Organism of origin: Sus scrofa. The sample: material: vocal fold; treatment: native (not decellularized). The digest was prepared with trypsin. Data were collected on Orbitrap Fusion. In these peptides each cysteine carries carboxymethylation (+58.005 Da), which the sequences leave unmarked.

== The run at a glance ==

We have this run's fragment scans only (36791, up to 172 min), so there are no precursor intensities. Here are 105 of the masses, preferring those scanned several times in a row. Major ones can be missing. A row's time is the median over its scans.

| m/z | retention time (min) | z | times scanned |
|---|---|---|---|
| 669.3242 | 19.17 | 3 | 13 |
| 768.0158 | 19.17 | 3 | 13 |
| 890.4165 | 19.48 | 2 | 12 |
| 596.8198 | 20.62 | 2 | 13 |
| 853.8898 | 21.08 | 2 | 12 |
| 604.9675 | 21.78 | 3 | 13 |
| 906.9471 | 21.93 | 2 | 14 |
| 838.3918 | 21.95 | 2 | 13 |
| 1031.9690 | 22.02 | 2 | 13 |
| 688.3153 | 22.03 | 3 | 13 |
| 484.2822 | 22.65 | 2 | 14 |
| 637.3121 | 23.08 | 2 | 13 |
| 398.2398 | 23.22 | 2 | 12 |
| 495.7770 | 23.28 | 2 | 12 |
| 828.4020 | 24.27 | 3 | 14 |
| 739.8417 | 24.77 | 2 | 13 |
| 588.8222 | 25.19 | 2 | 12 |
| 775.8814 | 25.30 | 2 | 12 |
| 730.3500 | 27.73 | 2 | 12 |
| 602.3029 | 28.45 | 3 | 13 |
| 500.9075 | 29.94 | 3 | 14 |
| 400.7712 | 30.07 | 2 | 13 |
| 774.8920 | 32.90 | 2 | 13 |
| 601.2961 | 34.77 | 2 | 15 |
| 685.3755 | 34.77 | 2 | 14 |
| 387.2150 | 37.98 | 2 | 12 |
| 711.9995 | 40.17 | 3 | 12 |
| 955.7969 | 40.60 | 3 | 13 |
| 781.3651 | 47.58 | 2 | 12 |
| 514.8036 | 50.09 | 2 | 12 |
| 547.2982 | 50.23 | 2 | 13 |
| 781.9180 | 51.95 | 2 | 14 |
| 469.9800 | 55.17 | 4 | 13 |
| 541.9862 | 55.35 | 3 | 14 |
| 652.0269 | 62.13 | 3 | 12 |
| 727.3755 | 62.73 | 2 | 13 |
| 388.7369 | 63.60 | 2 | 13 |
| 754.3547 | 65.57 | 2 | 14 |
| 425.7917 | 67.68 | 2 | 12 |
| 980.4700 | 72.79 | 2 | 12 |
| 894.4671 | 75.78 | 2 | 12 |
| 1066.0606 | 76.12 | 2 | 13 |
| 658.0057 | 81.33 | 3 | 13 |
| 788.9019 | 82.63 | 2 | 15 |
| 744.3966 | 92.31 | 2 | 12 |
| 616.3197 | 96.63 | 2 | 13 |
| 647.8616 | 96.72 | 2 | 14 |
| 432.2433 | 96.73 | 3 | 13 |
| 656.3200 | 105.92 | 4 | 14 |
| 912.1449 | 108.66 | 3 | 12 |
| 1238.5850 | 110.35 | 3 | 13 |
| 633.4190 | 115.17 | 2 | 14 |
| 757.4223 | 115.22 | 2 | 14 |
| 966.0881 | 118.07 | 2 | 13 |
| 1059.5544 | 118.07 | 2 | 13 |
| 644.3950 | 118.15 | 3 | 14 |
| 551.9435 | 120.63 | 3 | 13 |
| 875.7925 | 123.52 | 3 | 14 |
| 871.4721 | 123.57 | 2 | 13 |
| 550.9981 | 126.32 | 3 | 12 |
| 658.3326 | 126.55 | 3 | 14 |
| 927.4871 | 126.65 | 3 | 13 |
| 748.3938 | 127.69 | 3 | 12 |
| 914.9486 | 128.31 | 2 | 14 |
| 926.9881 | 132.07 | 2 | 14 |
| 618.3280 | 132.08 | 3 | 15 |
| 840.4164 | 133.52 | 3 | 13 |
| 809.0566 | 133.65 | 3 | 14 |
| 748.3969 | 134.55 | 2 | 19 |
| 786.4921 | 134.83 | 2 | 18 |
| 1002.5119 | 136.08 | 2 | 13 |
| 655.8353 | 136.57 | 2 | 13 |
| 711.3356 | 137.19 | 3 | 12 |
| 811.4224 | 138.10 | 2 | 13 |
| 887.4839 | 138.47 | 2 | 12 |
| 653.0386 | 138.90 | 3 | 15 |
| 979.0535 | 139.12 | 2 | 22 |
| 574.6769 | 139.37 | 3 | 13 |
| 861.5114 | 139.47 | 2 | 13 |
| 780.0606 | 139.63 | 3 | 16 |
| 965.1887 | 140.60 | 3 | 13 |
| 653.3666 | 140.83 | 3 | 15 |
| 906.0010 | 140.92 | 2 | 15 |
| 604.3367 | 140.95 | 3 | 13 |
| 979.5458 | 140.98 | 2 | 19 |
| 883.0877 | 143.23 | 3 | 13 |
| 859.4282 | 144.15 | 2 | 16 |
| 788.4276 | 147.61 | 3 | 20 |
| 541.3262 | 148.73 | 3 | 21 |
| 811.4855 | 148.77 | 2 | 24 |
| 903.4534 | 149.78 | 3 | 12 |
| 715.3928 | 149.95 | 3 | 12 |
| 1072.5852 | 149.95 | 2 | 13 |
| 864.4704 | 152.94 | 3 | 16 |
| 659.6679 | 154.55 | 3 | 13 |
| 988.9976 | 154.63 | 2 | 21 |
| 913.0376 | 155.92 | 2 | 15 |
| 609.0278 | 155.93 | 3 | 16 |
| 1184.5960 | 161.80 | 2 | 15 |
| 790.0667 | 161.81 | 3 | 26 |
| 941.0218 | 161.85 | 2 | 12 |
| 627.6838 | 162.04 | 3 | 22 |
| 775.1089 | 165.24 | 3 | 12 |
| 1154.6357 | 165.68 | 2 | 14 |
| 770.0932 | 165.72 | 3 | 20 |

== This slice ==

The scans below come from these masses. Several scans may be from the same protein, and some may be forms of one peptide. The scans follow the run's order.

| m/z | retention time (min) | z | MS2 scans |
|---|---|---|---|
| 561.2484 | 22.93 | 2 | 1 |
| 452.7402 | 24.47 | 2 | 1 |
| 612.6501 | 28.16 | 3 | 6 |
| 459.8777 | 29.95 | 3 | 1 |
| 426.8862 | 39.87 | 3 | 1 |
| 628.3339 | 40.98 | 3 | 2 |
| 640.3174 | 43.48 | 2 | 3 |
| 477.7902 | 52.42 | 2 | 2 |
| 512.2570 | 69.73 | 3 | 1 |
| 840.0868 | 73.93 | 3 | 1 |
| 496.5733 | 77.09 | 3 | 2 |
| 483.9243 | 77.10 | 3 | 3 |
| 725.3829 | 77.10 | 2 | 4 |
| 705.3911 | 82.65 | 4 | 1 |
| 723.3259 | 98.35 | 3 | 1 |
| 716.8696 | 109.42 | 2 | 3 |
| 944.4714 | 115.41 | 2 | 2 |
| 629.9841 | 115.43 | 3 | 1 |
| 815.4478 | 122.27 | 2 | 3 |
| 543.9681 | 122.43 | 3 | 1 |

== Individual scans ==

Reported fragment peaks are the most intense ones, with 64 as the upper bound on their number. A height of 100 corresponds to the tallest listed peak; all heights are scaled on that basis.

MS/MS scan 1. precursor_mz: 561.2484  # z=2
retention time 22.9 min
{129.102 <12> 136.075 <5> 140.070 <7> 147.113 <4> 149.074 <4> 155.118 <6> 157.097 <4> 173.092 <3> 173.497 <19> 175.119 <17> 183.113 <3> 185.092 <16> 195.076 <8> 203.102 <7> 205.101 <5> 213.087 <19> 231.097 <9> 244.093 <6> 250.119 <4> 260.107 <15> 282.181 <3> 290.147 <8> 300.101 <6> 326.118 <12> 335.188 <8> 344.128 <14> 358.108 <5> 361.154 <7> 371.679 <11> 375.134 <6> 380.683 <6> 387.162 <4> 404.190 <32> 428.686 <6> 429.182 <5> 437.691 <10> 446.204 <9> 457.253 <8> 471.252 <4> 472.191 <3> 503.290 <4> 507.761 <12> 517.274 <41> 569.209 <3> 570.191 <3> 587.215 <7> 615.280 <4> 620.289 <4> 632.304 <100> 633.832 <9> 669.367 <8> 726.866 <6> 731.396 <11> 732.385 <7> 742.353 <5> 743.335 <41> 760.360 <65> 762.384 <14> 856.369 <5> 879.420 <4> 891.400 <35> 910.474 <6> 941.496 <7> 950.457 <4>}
Putative peptide: ETMQDLNDR - very high
Source protein: Keratin 18 (KRT18, A0A5G2RBD3) (or a close relative)
Fragment matches:
- y1, 175.119
- a2, 203.102
- b2-H2O, 213.087
- b2, 231.097
- int QD, 244.093
- int MQ, 260.107
- y2, 290.147
- b3-H2O, 344.128
- int TMQ, 361.154
- y6-H2O^2+, 371.679
- int MQD, 375.134
- y6^2+, 380.683
- y3-NH3, 387.162
- y3, 404.190
- y7-NH3^2+, 437.691
- y7^2+, 446.204
- b4-H2O, 472.191
- y4, 517.274
- b5-H2O, 587.215
- y5-NH3, 615.280
- y5, 632.304
- y6-H2O, 742.353
- y6-NH3, 743.335
- y6, 760.360
- y7, 891.400

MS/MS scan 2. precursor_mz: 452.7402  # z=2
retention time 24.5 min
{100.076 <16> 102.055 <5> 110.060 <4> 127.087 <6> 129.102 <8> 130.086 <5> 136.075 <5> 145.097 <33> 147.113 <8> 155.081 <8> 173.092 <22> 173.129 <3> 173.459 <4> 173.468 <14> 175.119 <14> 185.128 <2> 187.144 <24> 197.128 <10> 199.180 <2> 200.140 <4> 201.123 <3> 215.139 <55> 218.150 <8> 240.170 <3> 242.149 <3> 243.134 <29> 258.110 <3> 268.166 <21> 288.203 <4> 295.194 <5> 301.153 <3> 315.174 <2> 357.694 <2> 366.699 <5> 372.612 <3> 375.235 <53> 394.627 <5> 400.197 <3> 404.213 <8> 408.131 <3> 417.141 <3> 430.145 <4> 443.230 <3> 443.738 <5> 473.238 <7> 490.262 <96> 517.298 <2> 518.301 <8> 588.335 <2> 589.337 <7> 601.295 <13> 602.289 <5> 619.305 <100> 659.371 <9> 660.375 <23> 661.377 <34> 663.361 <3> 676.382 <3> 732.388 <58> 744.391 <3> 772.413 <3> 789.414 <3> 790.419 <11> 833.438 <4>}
Putative peptide: ATLEN[Deamidated]SLR - very high
Source protein: Keratin 18 (KRT18, A0A5G2RBD3) (or a close relative)
Fragment matches:
- E immonium, 102.055
- a2, 145.097
- b2-H2O, 155.081
- b2, 173.092
- int SL-CO, 173.129
- y1, 175.119
- int TL-CO, 187.144
- int TL-H2O, 197.128
- int SL, 201.123
- int TL, 215.139
- int LE, 243.134
- b3-H2O, 268.166
- y2, 288.203
- y5-H2O^2+, 301.153
- y6-H2O^2+, 357.694
- y6^2+, 366.699
- y3, 375.235
- prec-H2O^2+, 443.738
- y4-NH3, 473.238
- y4, 490.262
- y5-H2O, 601.295
- y5, 619.305
- y6, 732.388
- y7, 833.438

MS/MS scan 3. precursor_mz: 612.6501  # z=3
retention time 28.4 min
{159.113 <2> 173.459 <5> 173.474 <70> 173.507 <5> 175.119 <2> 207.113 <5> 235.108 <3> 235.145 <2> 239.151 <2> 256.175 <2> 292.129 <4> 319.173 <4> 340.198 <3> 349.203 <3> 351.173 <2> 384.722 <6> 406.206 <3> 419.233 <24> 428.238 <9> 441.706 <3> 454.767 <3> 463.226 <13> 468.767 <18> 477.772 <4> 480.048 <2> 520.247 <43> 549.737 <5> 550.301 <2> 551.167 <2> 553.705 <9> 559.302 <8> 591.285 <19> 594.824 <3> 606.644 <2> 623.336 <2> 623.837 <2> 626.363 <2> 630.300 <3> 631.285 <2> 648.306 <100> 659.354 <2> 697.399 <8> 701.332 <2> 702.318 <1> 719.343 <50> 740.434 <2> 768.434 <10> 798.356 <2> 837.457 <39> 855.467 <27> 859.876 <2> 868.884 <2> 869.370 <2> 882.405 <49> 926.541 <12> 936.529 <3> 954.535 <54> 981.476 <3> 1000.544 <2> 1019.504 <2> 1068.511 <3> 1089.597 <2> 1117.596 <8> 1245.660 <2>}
Putative peptide: VRPVSSAASVYAGAGGSGSR - very high
Source protein: Keratin 18 (KRT18, A0A5G2RBD3) (or a close relative)
Fragment matches:
- y1, 175.119
- int YA-CO, 207.113
- int YA, 235.108
- b2-NH3, 239.151
- b2, 256.175
- int YAG, 292.129
- y3, 319.173
- b7-H2O^2+, 340.198
- b7^2+, 349.203
- y9-H2O^2+, 351.173
- b8^2+, 384.722
- y4, 406.206
- b9-H2O^2+, 419.233
- b9^2+, 428.238
- y10^2+, 441.706
- y5, 463.226
- b10-H2O^2+, 468.767
- b10^2+, 477.772
- y6, 520.247
- b11-H2O^2+, 550.301
- b11^2+, 559.302
- y7, 591.285
- b12^2+, 594.824
- prec-H2O^3+, 606.644
- b13^2+, 623.336
- b13^2+ 13C, 623.837
- b6, 626.363
- y8-H2O, 630.300
- y8-NH3, 631.285
- y8, 648.306
- b7, 697.399
- y9-H2O, 701.332
- y9-NH3, 702.318
- y9, 719.343
- b8, 768.434
- b9-H2O, 837.457
- b9, 855.467
- y10, 882.405
- a10, 926.541
- b10-H2O, 936.529
- b10, 954.535
- y11, 981.476
- y12, 1068.511
- b11, 1117.596
- b13, 1245.660

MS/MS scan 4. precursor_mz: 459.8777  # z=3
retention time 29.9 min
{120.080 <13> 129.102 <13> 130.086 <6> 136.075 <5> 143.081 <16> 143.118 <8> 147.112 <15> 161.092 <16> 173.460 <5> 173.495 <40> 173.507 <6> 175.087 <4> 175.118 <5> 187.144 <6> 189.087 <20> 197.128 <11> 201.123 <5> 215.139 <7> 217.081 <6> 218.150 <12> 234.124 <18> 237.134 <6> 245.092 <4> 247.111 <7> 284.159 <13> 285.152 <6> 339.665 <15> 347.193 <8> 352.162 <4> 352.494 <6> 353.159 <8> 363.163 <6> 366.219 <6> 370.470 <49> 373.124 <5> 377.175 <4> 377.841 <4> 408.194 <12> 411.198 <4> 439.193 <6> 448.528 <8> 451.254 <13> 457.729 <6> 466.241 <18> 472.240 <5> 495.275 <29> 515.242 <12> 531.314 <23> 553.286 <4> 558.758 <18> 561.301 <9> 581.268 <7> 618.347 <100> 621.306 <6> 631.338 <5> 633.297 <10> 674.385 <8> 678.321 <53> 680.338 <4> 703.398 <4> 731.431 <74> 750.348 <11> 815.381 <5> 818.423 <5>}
Putative peptide: NFSDVHPDYGAR - very high
Source protein: Catalase (CAT, O62839)
Fragment matches:
- F immonium, 120.080
- Y immonium, 136.075
- y1, 175.118
- a2, 234.124
- b2-NH3, 245.092
- y6^2+, 339.665
- int DVH, 352.162
- y7^2+, 408.194
- int SDVH, 439.193
- y8^2+, 457.729
- y4, 466.241
- y9^2+, 515.242
- y10^2+, 558.758
- y5, 581.268
- y6, 678.321
- y7, 815.381

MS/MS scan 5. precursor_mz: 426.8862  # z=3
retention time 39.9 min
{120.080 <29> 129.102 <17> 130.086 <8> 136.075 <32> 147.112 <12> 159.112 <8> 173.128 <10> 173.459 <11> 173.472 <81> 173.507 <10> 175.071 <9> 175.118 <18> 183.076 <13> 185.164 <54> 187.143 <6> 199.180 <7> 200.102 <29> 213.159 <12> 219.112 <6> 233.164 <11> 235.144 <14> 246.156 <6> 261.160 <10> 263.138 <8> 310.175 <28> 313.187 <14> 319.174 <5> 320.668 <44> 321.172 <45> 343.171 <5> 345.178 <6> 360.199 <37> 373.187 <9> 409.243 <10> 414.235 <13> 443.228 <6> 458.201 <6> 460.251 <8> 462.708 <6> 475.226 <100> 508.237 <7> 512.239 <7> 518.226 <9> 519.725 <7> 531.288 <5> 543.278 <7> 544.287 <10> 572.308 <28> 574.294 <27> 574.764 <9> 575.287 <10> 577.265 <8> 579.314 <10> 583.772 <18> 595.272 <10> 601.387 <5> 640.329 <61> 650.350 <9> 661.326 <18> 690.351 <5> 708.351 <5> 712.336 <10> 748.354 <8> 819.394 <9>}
Putative peptide: AQIFASSVDNAR - very high
Source protein: Keratin 18 (KRT18, A0A5G2RBD3) (or a close relative)
Fragment matches:
- F immonium, 120.080
- y1, 175.118
- b2-NH3, 183.076
- b2, 200.102
- y2, 246.156
- b3, 313.187
- y3-NH3, 343.171
- y3, 360.199
- b4-NH3, 443.228
- y4-NH3, 458.201
- b4, 460.251
- y4, 475.226
- b5, 531.288
- y5, 574.294
- y6, 661.326
- y7, 748.354
- y8, 819.394
Likely co-fragmented peptide: KESYSIYVYK (3+, m/z 427.22): y1 147.112, y2 310.175, b3 345.178, y3 409.243, b4 508.237, y4 572.308, b5 595.272, b6 708.351

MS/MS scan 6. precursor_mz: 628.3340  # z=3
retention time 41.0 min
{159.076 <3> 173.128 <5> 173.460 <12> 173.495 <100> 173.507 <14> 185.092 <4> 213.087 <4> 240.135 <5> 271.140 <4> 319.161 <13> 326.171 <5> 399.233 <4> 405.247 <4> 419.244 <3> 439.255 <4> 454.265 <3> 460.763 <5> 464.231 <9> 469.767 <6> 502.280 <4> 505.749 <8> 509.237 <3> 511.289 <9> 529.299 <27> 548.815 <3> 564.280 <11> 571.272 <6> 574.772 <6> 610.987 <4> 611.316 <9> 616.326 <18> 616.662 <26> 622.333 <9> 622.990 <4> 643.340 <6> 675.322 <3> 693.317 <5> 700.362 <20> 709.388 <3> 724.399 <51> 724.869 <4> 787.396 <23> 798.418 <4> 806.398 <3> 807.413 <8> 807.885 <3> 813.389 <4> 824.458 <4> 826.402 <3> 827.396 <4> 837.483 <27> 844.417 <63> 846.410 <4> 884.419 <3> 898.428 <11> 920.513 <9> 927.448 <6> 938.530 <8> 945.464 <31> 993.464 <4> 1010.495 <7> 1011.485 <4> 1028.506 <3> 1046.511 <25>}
Putative peptide: AAQKPDILTTGSGNPIGDK - very high
Source protein: Catalase (CAT, O62839)
Fragment matches:
- int TG, 159.076
- int PD-CO, 185.092
- int PD, 213.087
- b5-NH3^2+, 240.135
- b3, 271.140
- y3, 319.161
- int PDI, 326.171
- b4, 399.233
- b8^2+, 419.244
- int PDIL, 439.255
- int KPDI, 454.265
- b9-H2O^2+, 460.763
- y10-H2O^2+, 464.231
- b9^2+, 469.767
- y5-H2O, 511.289
- y5, 529.299
- b6, 611.316
- prec-H2O^3+, 622.333
- y6, 643.340
- y7, 700.362
- b7, 724.399
- y8, 787.396
- y16-NH3^2+, 798.418
- y9-H2O, 826.402
- y9-NH3, 827.396
- b8, 837.483
- y9, 844.417
- b9-H2O, 920.513
- y10-H2O, 927.448
- b9, 938.530
- y10, 945.464
- y11-H2O, 1028.506
- y11, 1046.511

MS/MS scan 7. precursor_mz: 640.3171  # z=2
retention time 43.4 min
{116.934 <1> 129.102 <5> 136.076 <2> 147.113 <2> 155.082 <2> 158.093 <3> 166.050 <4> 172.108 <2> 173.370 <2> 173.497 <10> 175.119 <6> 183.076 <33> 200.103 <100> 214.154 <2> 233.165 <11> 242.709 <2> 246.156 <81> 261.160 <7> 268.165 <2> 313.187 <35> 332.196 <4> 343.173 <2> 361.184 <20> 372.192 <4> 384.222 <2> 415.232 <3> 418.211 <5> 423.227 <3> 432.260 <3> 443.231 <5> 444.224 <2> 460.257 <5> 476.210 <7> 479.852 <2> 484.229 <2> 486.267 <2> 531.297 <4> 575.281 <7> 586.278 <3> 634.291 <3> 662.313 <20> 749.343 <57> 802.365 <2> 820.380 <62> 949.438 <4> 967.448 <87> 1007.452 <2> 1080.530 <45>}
Relative to scan 5, the neutral mass is about 0.98 Da heavier. The peaks in common include that scan's b2, b3, b4, b5, y1 and y2. Moved by the same mass: scan 5's y3 to 361.184, y4 to 476.210, y5 to 575.281, y6 to 662.313, y7 to 749.343.
Putative peptide: AQIFASSVDN[Deamidated]AR - very high
Source protein: Keratin 18 (KRT18, A0A5G2RBD3) (or a close relative)
Fragment matches:
- y1-NH3, 158.093
- a2, 172.108
- y1, 175.119
- b2-NH3, 183.076
- b2, 200.103
- int IF-CO, 233.165
- y2, 246.156
- int IF, 261.160
- b3, 313.187
- int IFA, 332.196
- y3-H2O, 343.173
- y3, 361.184
- a4, 432.260
- b4-NH3, 443.231
- b4, 460.257
- y4, 476.210
- y9^2+, 484.229
- b5, 531.297
- y5, 575.281
- y6, 662.313
- y7, 749.343
- y8-H2O, 802.365
- y8, 820.380
- y9-H2O, 949.438
- y9, 967.448
- y10, 1080.530

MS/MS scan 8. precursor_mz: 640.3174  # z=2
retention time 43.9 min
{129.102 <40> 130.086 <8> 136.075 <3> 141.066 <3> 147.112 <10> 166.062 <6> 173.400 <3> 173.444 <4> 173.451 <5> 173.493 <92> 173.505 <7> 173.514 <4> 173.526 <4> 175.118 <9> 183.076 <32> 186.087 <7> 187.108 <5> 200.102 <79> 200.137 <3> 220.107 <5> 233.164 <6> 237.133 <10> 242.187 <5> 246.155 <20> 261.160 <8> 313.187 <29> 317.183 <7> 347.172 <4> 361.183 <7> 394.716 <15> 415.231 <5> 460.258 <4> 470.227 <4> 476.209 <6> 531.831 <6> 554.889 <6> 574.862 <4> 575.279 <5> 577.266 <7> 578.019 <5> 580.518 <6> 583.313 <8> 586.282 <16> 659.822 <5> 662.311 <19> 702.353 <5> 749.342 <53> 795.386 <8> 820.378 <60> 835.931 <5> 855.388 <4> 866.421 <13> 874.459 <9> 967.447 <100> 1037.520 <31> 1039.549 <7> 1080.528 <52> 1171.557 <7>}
The same precursor as scan 7. Recurring here: that scan's y3, y4, y5, y6, y7, y8, y9 and y10.
Putative peptide: AQIFASSVDN[Deamidated]AR - very high
Source protein: Keratin 18 (KRT18, A0A5G2RBD3) (or a close relative)
Fragment matches:
- y1, 175.118
- b2-NH3, 183.076
- int SV, 187.108
- b2, 200.102
- int IF-CO, 233.164
- y2, 246.155
- int IF, 261.160
- b3, 313.187
- y3, 361.183
- b4, 460.258
- y4, 476.209
- y5, 575.279
- y6, 662.311
- y7, 749.342
- y8, 820.378
- y9, 967.447
- y10, 1080.528

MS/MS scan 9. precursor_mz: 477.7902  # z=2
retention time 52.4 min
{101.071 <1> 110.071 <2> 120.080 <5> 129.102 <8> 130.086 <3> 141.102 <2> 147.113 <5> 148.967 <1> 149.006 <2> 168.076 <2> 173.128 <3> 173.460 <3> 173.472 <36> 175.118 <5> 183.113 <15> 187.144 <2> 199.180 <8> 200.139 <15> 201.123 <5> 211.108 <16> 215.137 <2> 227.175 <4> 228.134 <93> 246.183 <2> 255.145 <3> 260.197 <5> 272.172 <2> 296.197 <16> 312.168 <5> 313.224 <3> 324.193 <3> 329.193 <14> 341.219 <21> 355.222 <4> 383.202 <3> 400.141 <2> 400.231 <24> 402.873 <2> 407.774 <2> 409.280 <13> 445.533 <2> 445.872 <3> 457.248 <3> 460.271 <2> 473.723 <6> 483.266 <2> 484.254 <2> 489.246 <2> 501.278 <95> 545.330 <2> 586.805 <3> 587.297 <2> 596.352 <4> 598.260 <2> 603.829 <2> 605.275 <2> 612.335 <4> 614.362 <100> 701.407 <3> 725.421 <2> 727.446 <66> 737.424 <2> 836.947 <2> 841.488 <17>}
Putative peptide: LNILTAGPR - very high
Source protein: Catalase (CAT, O62839)
Fragment matches:
- y1, 175.118
- int LT-CO, 187.144
- int IL-CO, 199.180
- a2, 200.139
- b2-NH3, 211.108
- int LT, 215.137
- int IL, 227.175
- b2, 228.134
- y2-NH3, 255.145
- y2, 272.172
- y3-NH3, 312.168
- a3, 313.224
- b3-NH3, 324.193
- y3, 329.193
- b3, 341.219
- y7-H2O^2+, 355.222
- y4-NH3, 383.202
- y4, 400.231
- y5-H2O, 483.266
- y5-NH3, 484.254
- y5, 501.278
- y6-H2O, 596.352
- y6, 614.362
- y7, 727.446
- y8, 841.488

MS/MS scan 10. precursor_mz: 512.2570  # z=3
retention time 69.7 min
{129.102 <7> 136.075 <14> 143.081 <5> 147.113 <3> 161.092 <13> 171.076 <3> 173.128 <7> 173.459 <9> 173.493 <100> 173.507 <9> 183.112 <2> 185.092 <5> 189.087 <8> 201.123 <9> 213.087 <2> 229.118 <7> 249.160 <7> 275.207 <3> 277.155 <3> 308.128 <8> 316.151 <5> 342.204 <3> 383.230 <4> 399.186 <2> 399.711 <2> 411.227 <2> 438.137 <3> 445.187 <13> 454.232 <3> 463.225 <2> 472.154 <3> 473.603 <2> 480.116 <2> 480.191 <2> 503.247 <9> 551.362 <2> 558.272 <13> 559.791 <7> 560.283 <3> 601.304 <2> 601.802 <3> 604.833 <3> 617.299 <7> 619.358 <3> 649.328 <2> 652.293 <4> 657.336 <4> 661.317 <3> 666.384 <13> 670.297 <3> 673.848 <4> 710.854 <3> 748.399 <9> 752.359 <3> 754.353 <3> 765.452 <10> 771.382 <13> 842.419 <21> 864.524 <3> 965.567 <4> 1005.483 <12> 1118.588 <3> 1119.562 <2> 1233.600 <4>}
Putative peptide: TSLDLYANVIHCK - very high
Source protein: Isocitric dehydrogenase subunit gamma (A0A8D0V275)
Fragment matches:
- y1-H2O, 129.102
- Y immonium, 136.075
- y1, 147.113
- a2, 161.092
- b2-H2O, 171.076
- b2, 189.087
- y2, 308.128
- int SLD, 316.151
- int LDL, 342.204
- b4-H2O, 399.186
- y3, 445.187
- y8^2+, 503.247
- y4, 558.272
- y9^2+, 559.791
- y10^2+, 617.299
- y5, 657.336
- y11^2+, 673.848
- y6-NH3, 754.353
- y6, 771.382
- y7, 842.419
- y8, 1005.483
- y10, 1233.600
Likely co-fragmented peptide: DPLNETVVDLYKK (3+, m/z 511.94): b2 213.087, y2 275.207, y5 666.384, y6 765.452, y7 864.524, y8 965.567

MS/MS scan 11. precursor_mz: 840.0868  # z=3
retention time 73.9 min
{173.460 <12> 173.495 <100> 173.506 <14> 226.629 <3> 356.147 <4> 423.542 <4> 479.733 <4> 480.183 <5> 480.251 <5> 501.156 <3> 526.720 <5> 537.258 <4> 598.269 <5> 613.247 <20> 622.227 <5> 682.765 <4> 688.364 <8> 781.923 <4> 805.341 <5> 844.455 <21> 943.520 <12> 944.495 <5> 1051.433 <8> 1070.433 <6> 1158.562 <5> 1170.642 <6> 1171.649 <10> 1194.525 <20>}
Putative peptide: SSSVRGGSGWGAGMAGGLVGVGGIQGEK - low
Source protein: Keratin 18 (KRT18, A0A5G2RBD3) (or a close relative), if the peptide is right
Fragment matches:
- y7, 688.364
- y9, 844.455
- y10, 943.520
- y13, 1170.642

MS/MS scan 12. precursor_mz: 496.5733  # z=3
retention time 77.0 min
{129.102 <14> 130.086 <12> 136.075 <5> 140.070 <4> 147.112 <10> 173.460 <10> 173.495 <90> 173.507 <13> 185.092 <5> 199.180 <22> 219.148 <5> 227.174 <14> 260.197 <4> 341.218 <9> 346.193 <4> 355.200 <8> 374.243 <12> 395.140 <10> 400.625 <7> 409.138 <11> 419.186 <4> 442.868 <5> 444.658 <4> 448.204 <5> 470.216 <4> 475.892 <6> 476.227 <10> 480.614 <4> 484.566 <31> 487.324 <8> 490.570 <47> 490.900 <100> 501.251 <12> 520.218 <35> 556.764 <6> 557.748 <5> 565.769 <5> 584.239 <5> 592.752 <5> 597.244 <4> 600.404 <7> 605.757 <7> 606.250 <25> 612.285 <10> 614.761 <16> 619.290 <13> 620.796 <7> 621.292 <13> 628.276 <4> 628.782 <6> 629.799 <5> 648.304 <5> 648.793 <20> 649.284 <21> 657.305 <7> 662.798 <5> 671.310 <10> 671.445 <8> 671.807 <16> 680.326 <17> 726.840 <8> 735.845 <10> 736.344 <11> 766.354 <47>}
Putative peptide: QTQEYEALLNIK plus a calcium ion in place of two protons (+37.947 Da), site not determined - high
Source protein: Keratin 18 (KRT18, A0A5G2RBD3) (or a close relative)
Fragment matches:
- y1-H2O, 129.102
- y1-NH3, 130.086
- Y immonium, 136.075
- y1, 147.112
- y2, 260.197
- int LLN, 341.218
- y3, 374.243
- y4, 487.324
- prec-H2O^3+, 490.570
- prec-NH3^3+, 490.900
- y8^2+, 501.251
- y9-H2O^2+, 556.764
- y9^2+, 565.769
- y5, 600.404
- y10-H2O^2+, 620.796
- y10-NH3^2+, 621.292
- y10^2+, 629.799
- y11-H2O^2+, 671.310
- y6, 671.445
- y11-NH3^2+, 671.807
- y11^2+, 680.326

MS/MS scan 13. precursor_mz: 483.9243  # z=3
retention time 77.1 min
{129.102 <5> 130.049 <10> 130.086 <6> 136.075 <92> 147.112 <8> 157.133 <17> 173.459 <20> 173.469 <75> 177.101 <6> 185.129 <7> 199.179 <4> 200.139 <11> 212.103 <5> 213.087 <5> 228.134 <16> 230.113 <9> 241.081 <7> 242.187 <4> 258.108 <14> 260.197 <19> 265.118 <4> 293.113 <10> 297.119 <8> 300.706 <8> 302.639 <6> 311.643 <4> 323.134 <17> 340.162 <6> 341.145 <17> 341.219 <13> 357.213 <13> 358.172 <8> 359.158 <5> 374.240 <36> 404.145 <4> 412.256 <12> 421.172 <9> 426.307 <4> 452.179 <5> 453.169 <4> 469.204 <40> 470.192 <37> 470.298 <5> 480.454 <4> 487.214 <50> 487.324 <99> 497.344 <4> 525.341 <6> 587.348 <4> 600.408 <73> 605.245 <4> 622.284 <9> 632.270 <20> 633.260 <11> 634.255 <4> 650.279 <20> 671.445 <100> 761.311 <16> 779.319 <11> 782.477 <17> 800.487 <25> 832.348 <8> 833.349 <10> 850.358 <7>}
Relative to scan 12, the neutral mass is about 37.95 Da lighter. Shared peaks include that scan's y1, y2, y3, y4, y5 and y6.
Putative peptide: QTQEYEALLNIK - very high
Source protein: Keratin 18 (KRT18, A0A5G2RBD3) (or a close relative)
Fragment matches:
- y1-H2O, 129.102
- y1-NH3, 130.086
- Y immonium, 136.075
- y1, 147.112
- int AL-CO, 157.133
- int AL, 185.129
- int LN-CO, 200.139
- b2-H2O, 212.103
- b2-NH3, 213.087
- int LN, 228.134
- b2, 230.113
- y2-H2O, 242.187
- int QE, 258.108
- y2, 260.197
- int EY-CO, 265.118
- int EY, 293.113
- y5^2+, 300.706
- b3-H2O, 340.162
- b3-NH3, 341.145
- int LLN, 341.219
- y3-NH3, 357.213
- b3, 358.172
- int TQE, 359.158
- y3, 374.240
- int ALLN, 412.256
- int QEY, 421.172
- b4-H2O, 469.204
- b4-NH3, 470.192
- y4-NH3, 470.298
- b4, 487.214
- y4, 487.324
- y5, 600.408
- a5, 622.284
- b5-H2O, 632.270
- b5, 650.279
- y6, 671.445
- b6-H2O, 761.311
- b6, 779.319
- y7-H2O, 782.477
- y7, 800.487
- b7-H2O, 832.348
- b7, 850.358

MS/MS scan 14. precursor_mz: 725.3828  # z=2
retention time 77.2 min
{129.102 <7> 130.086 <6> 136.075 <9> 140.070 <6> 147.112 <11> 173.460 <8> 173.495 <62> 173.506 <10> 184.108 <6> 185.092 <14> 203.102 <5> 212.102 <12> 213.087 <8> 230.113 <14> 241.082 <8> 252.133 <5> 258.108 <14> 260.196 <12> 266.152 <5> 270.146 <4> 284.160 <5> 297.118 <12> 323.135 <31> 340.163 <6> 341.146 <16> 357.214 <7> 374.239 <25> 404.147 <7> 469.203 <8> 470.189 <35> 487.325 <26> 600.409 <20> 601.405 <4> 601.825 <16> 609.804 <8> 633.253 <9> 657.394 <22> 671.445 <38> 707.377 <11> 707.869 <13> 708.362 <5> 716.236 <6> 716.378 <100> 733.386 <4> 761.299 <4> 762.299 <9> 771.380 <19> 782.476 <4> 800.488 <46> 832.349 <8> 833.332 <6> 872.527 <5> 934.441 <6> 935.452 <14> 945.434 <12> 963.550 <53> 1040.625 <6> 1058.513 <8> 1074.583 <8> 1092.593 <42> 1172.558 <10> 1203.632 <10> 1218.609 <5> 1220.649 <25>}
Same neutral mass as scan 13, at another charge and at about the same time. Shared peaks include scan 13's b2, y1, y2, y3, y4, y5, y6 and y7.
Putative peptide: QTQEYEALLNIK - very high
Source protein: Keratin 18 (KRT18, A0A5G2RBD3) (or a close relative)
Fragment matches:
- y1-H2O, 129.102
- y1-NH3, 130.086
- Y immonium, 136.075
- y1, 147.112
- b2-H2O, 212.102
- b2-NH3, 213.087
- b2, 230.113
- int QE, 258.108
- y2, 260.196
- b3-H2O, 340.163
- b3-NH3, 341.146
- y3-NH3, 357.214
- y3, 374.239
- b4-H2O, 469.203
- b4-NH3, 470.189
- y4, 487.325
- y5, 600.409
- y10-H2O^2+, 601.825
- b5-NH3, 633.253
- y6, 671.445
- prec-H2O^2+, 716.378
- b6-NH3, 762.299
- y7-H2O, 782.476
- y7, 800.488
- b7-H2O, 832.349
- b7-NH3, 833.332
- b8-H2O, 945.434
- y8, 963.550
- b9-H2O, 1058.513
- y9-H2O, 1074.583
- y9, 1092.593
- b10-H2O, 1172.558
- y10-NH3, 1203.632
- y10, 1220.649

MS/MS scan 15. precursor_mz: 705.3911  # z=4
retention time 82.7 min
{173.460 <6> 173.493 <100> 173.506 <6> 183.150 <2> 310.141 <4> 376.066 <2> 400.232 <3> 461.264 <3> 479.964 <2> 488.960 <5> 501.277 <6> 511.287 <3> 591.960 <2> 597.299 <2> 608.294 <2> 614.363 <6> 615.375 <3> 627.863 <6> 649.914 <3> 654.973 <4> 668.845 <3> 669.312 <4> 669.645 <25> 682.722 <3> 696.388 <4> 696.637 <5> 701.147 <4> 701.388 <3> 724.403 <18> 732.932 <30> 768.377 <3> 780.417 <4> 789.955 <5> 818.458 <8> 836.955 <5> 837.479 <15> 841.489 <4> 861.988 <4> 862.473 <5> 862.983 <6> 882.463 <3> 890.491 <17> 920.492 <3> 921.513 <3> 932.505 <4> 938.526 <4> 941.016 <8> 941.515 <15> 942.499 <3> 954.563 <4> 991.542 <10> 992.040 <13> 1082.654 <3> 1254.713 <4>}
Compared with scan 6, this peptide measures about 935.56 Da heavier. The peaks in common include that scan's b7, b8 and b9. Moved by the same mass: that scan's y3 to 1254.713 (y12 here).
Putative peptide: AAQKPDILTTGSGNPIGDKLNILTAGPR - very high
Source protein: Catalase (CAT, O62839)
Fragment matches:
- y4, 400.232
- b9-NH3^2+, 461.264
- y14^3+, 488.960
- y5, 501.277
- b10-H2O^2+, 511.287
- y6, 614.363
- y12^2+, 627.863
- b14-H2O^2+, 668.845
- prec-NH3^4+, 701.147
- b7, 724.403
- y14^2+, 732.932
- y15^2+, 789.955
- y16^2+, 818.458
- b8, 837.479
- y8, 841.489
- y17^2+, 861.988
- y18^2+, 890.491
- b9-NH3, 921.513
- y19-NH3^2+, 932.505
- b9, 938.526
- y19^2+, 941.016
- y19^2+ 13C, 941.515
- y9, 954.563
- y20^2+, 991.542
- y20^2+ 13C, 992.040
- y10, 1082.654
- y12, 1254.713

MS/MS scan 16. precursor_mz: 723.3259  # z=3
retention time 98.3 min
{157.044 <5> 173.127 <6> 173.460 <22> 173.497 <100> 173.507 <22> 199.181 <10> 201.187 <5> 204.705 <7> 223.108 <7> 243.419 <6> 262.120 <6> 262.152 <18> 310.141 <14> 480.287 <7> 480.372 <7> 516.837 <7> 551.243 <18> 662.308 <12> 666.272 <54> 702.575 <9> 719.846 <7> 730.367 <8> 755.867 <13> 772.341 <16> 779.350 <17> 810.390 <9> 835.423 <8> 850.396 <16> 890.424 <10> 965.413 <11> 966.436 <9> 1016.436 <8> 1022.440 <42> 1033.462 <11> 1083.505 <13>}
Putative peptide: LLEDGEDFNLGDALDSSN[Deamidated]SR - high
Source protein: Keratin 18 (KRT18, A0A5G2RBD3) (or a close relative)
Fragment matches:
- a2, 199.181
- int FN, 262.120
- y2, 262.152
- y5, 551.243
- y6, 666.272
- b7, 772.341
- y7, 779.350
- y8, 850.396
- y9, 965.413
- b9-NH3, 1016.436
- y10, 1022.440
- b9, 1033.462

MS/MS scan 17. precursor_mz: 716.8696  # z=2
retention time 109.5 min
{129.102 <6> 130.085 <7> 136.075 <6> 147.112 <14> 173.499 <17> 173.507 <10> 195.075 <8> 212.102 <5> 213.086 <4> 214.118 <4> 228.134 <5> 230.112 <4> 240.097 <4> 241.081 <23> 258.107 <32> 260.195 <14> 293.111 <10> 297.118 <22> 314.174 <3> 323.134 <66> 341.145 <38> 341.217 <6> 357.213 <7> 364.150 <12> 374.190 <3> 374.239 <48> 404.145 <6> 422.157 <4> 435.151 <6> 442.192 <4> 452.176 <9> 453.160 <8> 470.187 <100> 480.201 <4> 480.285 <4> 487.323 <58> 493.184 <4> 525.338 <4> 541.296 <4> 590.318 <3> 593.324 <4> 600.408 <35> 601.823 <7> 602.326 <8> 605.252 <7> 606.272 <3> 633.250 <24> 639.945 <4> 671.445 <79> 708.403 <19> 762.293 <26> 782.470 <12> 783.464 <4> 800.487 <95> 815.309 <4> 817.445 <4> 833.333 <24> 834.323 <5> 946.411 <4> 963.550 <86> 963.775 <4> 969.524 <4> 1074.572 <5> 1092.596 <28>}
Against scan 14, the neutral mass is about 17.03 Da lighter. Shared peaks include that scan's y2, y3, y4, y5, y6, y7, y8 and y9. Shifted by that mass: scan 14's b2 to 213.086.
Putative peptide: [Gln->pyro-Glu]-QTQEYEALLNIK - very high
Source protein: Keratin 18 (KRT18, A0A5G2RBD3) (or a close relative)
Fragment matches:
- y1-H2O, 129.102
- y1-NH3, 130.085
- Y immonium, 136.075
- y1, 147.112
- b2-H2O, 195.075
- int TQ-H2O, 212.102
- b2, 213.086
- int LN, 228.134
- int TQ, 230.112
- int QE-H2O, 240.097
- int QE, 258.107
- y2, 260.195
- int EY, 293.111
- b3-H2O, 323.134
- b3, 341.145
- int LLN, 341.217
- y3-NH3, 357.213
- int YEA, 364.150
- y3, 374.239
- int EYE-H2O, 404.145
- int EYE, 422.157
- a4, 442.192
- b4-H2O, 452.176
- b4-NH3, 453.160
- b4, 470.187
- y4, 487.323
- y5, 600.408
- y10-H2O^2+, 601.823
- y10-H2O^2+ 13C, 602.326
- a5, 605.252
- b5, 633.250
- y6, 671.445
- b6, 762.293
- y7-H2O, 782.470
- y7-NH3, 783.464
- y7, 800.487
- b7, 833.333
- b8, 946.411
- y8, 963.550
- y9-H2O, 1074.572
- y9, 1092.596

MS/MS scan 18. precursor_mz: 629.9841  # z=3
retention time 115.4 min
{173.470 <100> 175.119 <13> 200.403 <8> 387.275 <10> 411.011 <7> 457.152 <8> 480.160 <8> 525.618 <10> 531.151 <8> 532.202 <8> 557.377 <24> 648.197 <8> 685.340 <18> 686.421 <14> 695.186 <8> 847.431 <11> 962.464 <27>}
Putative peptide: EELIAELQDCEGLIVR - high
Source protein: D-3-phosphoglycerate dehydrogenase (PHGDH, A5GFY8)
Fragment matches:
- y1, 175.119
- y3, 387.275
- y5, 557.377
- b6, 685.340
- y6, 686.421
- y7, 847.431
- y8, 962.464

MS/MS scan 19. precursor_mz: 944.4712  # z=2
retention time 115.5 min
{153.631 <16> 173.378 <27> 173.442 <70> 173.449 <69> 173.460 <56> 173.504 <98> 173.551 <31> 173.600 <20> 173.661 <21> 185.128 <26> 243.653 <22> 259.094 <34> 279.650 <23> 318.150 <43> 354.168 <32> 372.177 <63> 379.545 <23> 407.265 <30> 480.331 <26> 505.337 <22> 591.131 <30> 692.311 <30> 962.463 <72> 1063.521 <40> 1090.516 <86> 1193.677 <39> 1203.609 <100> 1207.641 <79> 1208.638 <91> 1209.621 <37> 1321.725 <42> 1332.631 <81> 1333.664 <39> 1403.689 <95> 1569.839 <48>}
Putative peptide: EELIAELQDCEGLIVR - high
Source protein: D-3-phosphoglycerate dehydrogenase (PHGDH, A5GFY8)
Fragment matches:
- b2, 259.094
- b3-H2O, 354.168
- b3, 372.177
- y8, 962.463
- y9, 1090.516
- y10, 1203.609
- y11, 1332.631
- y12, 1403.689

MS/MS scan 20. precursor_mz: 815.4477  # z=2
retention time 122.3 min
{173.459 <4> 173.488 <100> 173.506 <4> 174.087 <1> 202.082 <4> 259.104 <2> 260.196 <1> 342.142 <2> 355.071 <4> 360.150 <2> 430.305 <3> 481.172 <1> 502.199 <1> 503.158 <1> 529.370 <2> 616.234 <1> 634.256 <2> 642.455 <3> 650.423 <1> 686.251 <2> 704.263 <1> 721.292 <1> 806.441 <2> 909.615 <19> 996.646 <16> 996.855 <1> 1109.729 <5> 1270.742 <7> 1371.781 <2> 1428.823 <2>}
Putative peptide: NSGTCLSPAVIVGLLK - very high
Source protein: D-3-phosphoglycerate dehydrogenase (PHGDH, A5GFY8)
Fragment matches:
- a2, 174.087
- b2, 202.082
- b3, 259.104
- y2, 260.196
- b4-H2O, 342.142
- b4, 360.150
- y4, 430.305
- b5-H2O, 503.158
- y5, 529.370
- b6-H2O, 616.234
- b6, 634.256
- y6, 642.455
- b7-NH3, 704.263
- b7, 721.292
- prec-H2O^2+, 806.441
- y9, 909.615
- y10, 996.646
- y11, 1109.729
- y12, 1270.742
- y13, 1371.781
- y14, 1428.823

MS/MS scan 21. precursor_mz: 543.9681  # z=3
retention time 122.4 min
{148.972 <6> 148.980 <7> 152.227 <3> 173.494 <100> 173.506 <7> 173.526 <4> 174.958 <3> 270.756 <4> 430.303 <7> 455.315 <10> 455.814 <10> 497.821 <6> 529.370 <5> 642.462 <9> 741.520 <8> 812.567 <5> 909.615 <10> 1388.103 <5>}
Same neutral mass as scan 20, in a different charge state and at about the same time. Shared peaks include that scan's y4, y5, y6 and y9.
Putative peptide: NSGTCLSPAVIVGLLK - high
Source protein: D-3-phosphoglycerate dehydrogenase (PHGDH, A5GFY8)
Fragment matches:
- y4, 430.303
- y9^2+, 455.315
- y9^2+ 13C, 455.814
- y5, 529.370
- y6, 642.462
- y7, 741.520
- y8, 812.567
- y9, 909.615

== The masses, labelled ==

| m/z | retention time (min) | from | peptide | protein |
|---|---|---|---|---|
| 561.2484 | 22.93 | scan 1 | ETMQDLNDR | KRT18 (or a close relative) |
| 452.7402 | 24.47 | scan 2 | ATLEN[Deamidated]SLR | KRT18 (or a close relative) |
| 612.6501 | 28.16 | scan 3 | VRPVSSAASVYAGAGGSGSR | KRT18 (or a close relative) |
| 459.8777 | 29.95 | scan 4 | NFSDVHPDYGAR | CAT |
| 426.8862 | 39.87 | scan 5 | AQIFASSVDNAR | KRT18 (or a close relative) |
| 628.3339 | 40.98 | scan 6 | AAQKPDILTTGSGNPIGDK | CAT |
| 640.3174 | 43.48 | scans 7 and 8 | AQIFASSVDN[Deamidated]AR | KRT18 (or a close relative) |
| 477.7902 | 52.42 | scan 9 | LNILTAGPR | CAT |
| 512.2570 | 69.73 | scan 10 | TSLDLYANVIHCK | Isocitric dehydrogenase subunit gamma (A0A8D0V275) |
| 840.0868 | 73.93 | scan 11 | SSSVRGGSGWGAGMAGGLVGVGGIQGEK (uncertain) | KRT18 (or a close relative), if the peptide is right |
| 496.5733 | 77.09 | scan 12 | QTQEYEALLNIK, carrying a calcium ion in place of two protons (+37.947 Da) at an undetermined site | KRT18 (or a close relative) |
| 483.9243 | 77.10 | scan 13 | QTQEYEALLNIK | KRT18 (or a close relative) |
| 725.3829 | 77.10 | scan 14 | QTQEYEALLNIK | KRT18 (or a close relative) |
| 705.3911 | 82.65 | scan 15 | AAQKPDILTTGSGNPIGDKLNILTAGPR | CAT |
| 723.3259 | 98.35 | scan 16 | LLEDGEDFNLGDALDSSN[Deamidated]SR | KRT18 (or a close relative) |
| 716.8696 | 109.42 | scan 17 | [Gln->pyro-Glu]-QTQEYEALLNIK | KRT18 (or a close relative) |
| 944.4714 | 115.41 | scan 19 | EELIAELQDCEGLIVR | PHGDH |
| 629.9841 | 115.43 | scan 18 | EELIAELQDCEGLIVR | PHGDH |
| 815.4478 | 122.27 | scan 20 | NSGTCLSPAVIVGLLK | PHGDH |
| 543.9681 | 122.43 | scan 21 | NSGTCLSPAVIVGLLK | PHGDH |

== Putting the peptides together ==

- Scans 1, 2, 3, 5, 7, 8, 12, 13, 14, 16 and 17: 6 peptides of Keratin 18 (KRT18, A0A5G2RBD3). These scans cover residues 22-41, 75-83, 131-142, 317-324, 358-369 and 382-401 of its 429 residues. Scan 11 may belong here too.
- Scans 4, 6, 9 and 15: 4 peptides of Catalase (CAT, O62839). These scans cover residues 20-47 and 481-492 of its 527 residues.
- Scans 18, 19, 20 and 21: 2 peptides of D-3-phosphoglycerate dehydrogenase (PHGDH, A5GFY8). These scans cover residues 39-54 and 365-380 of its 533 residues.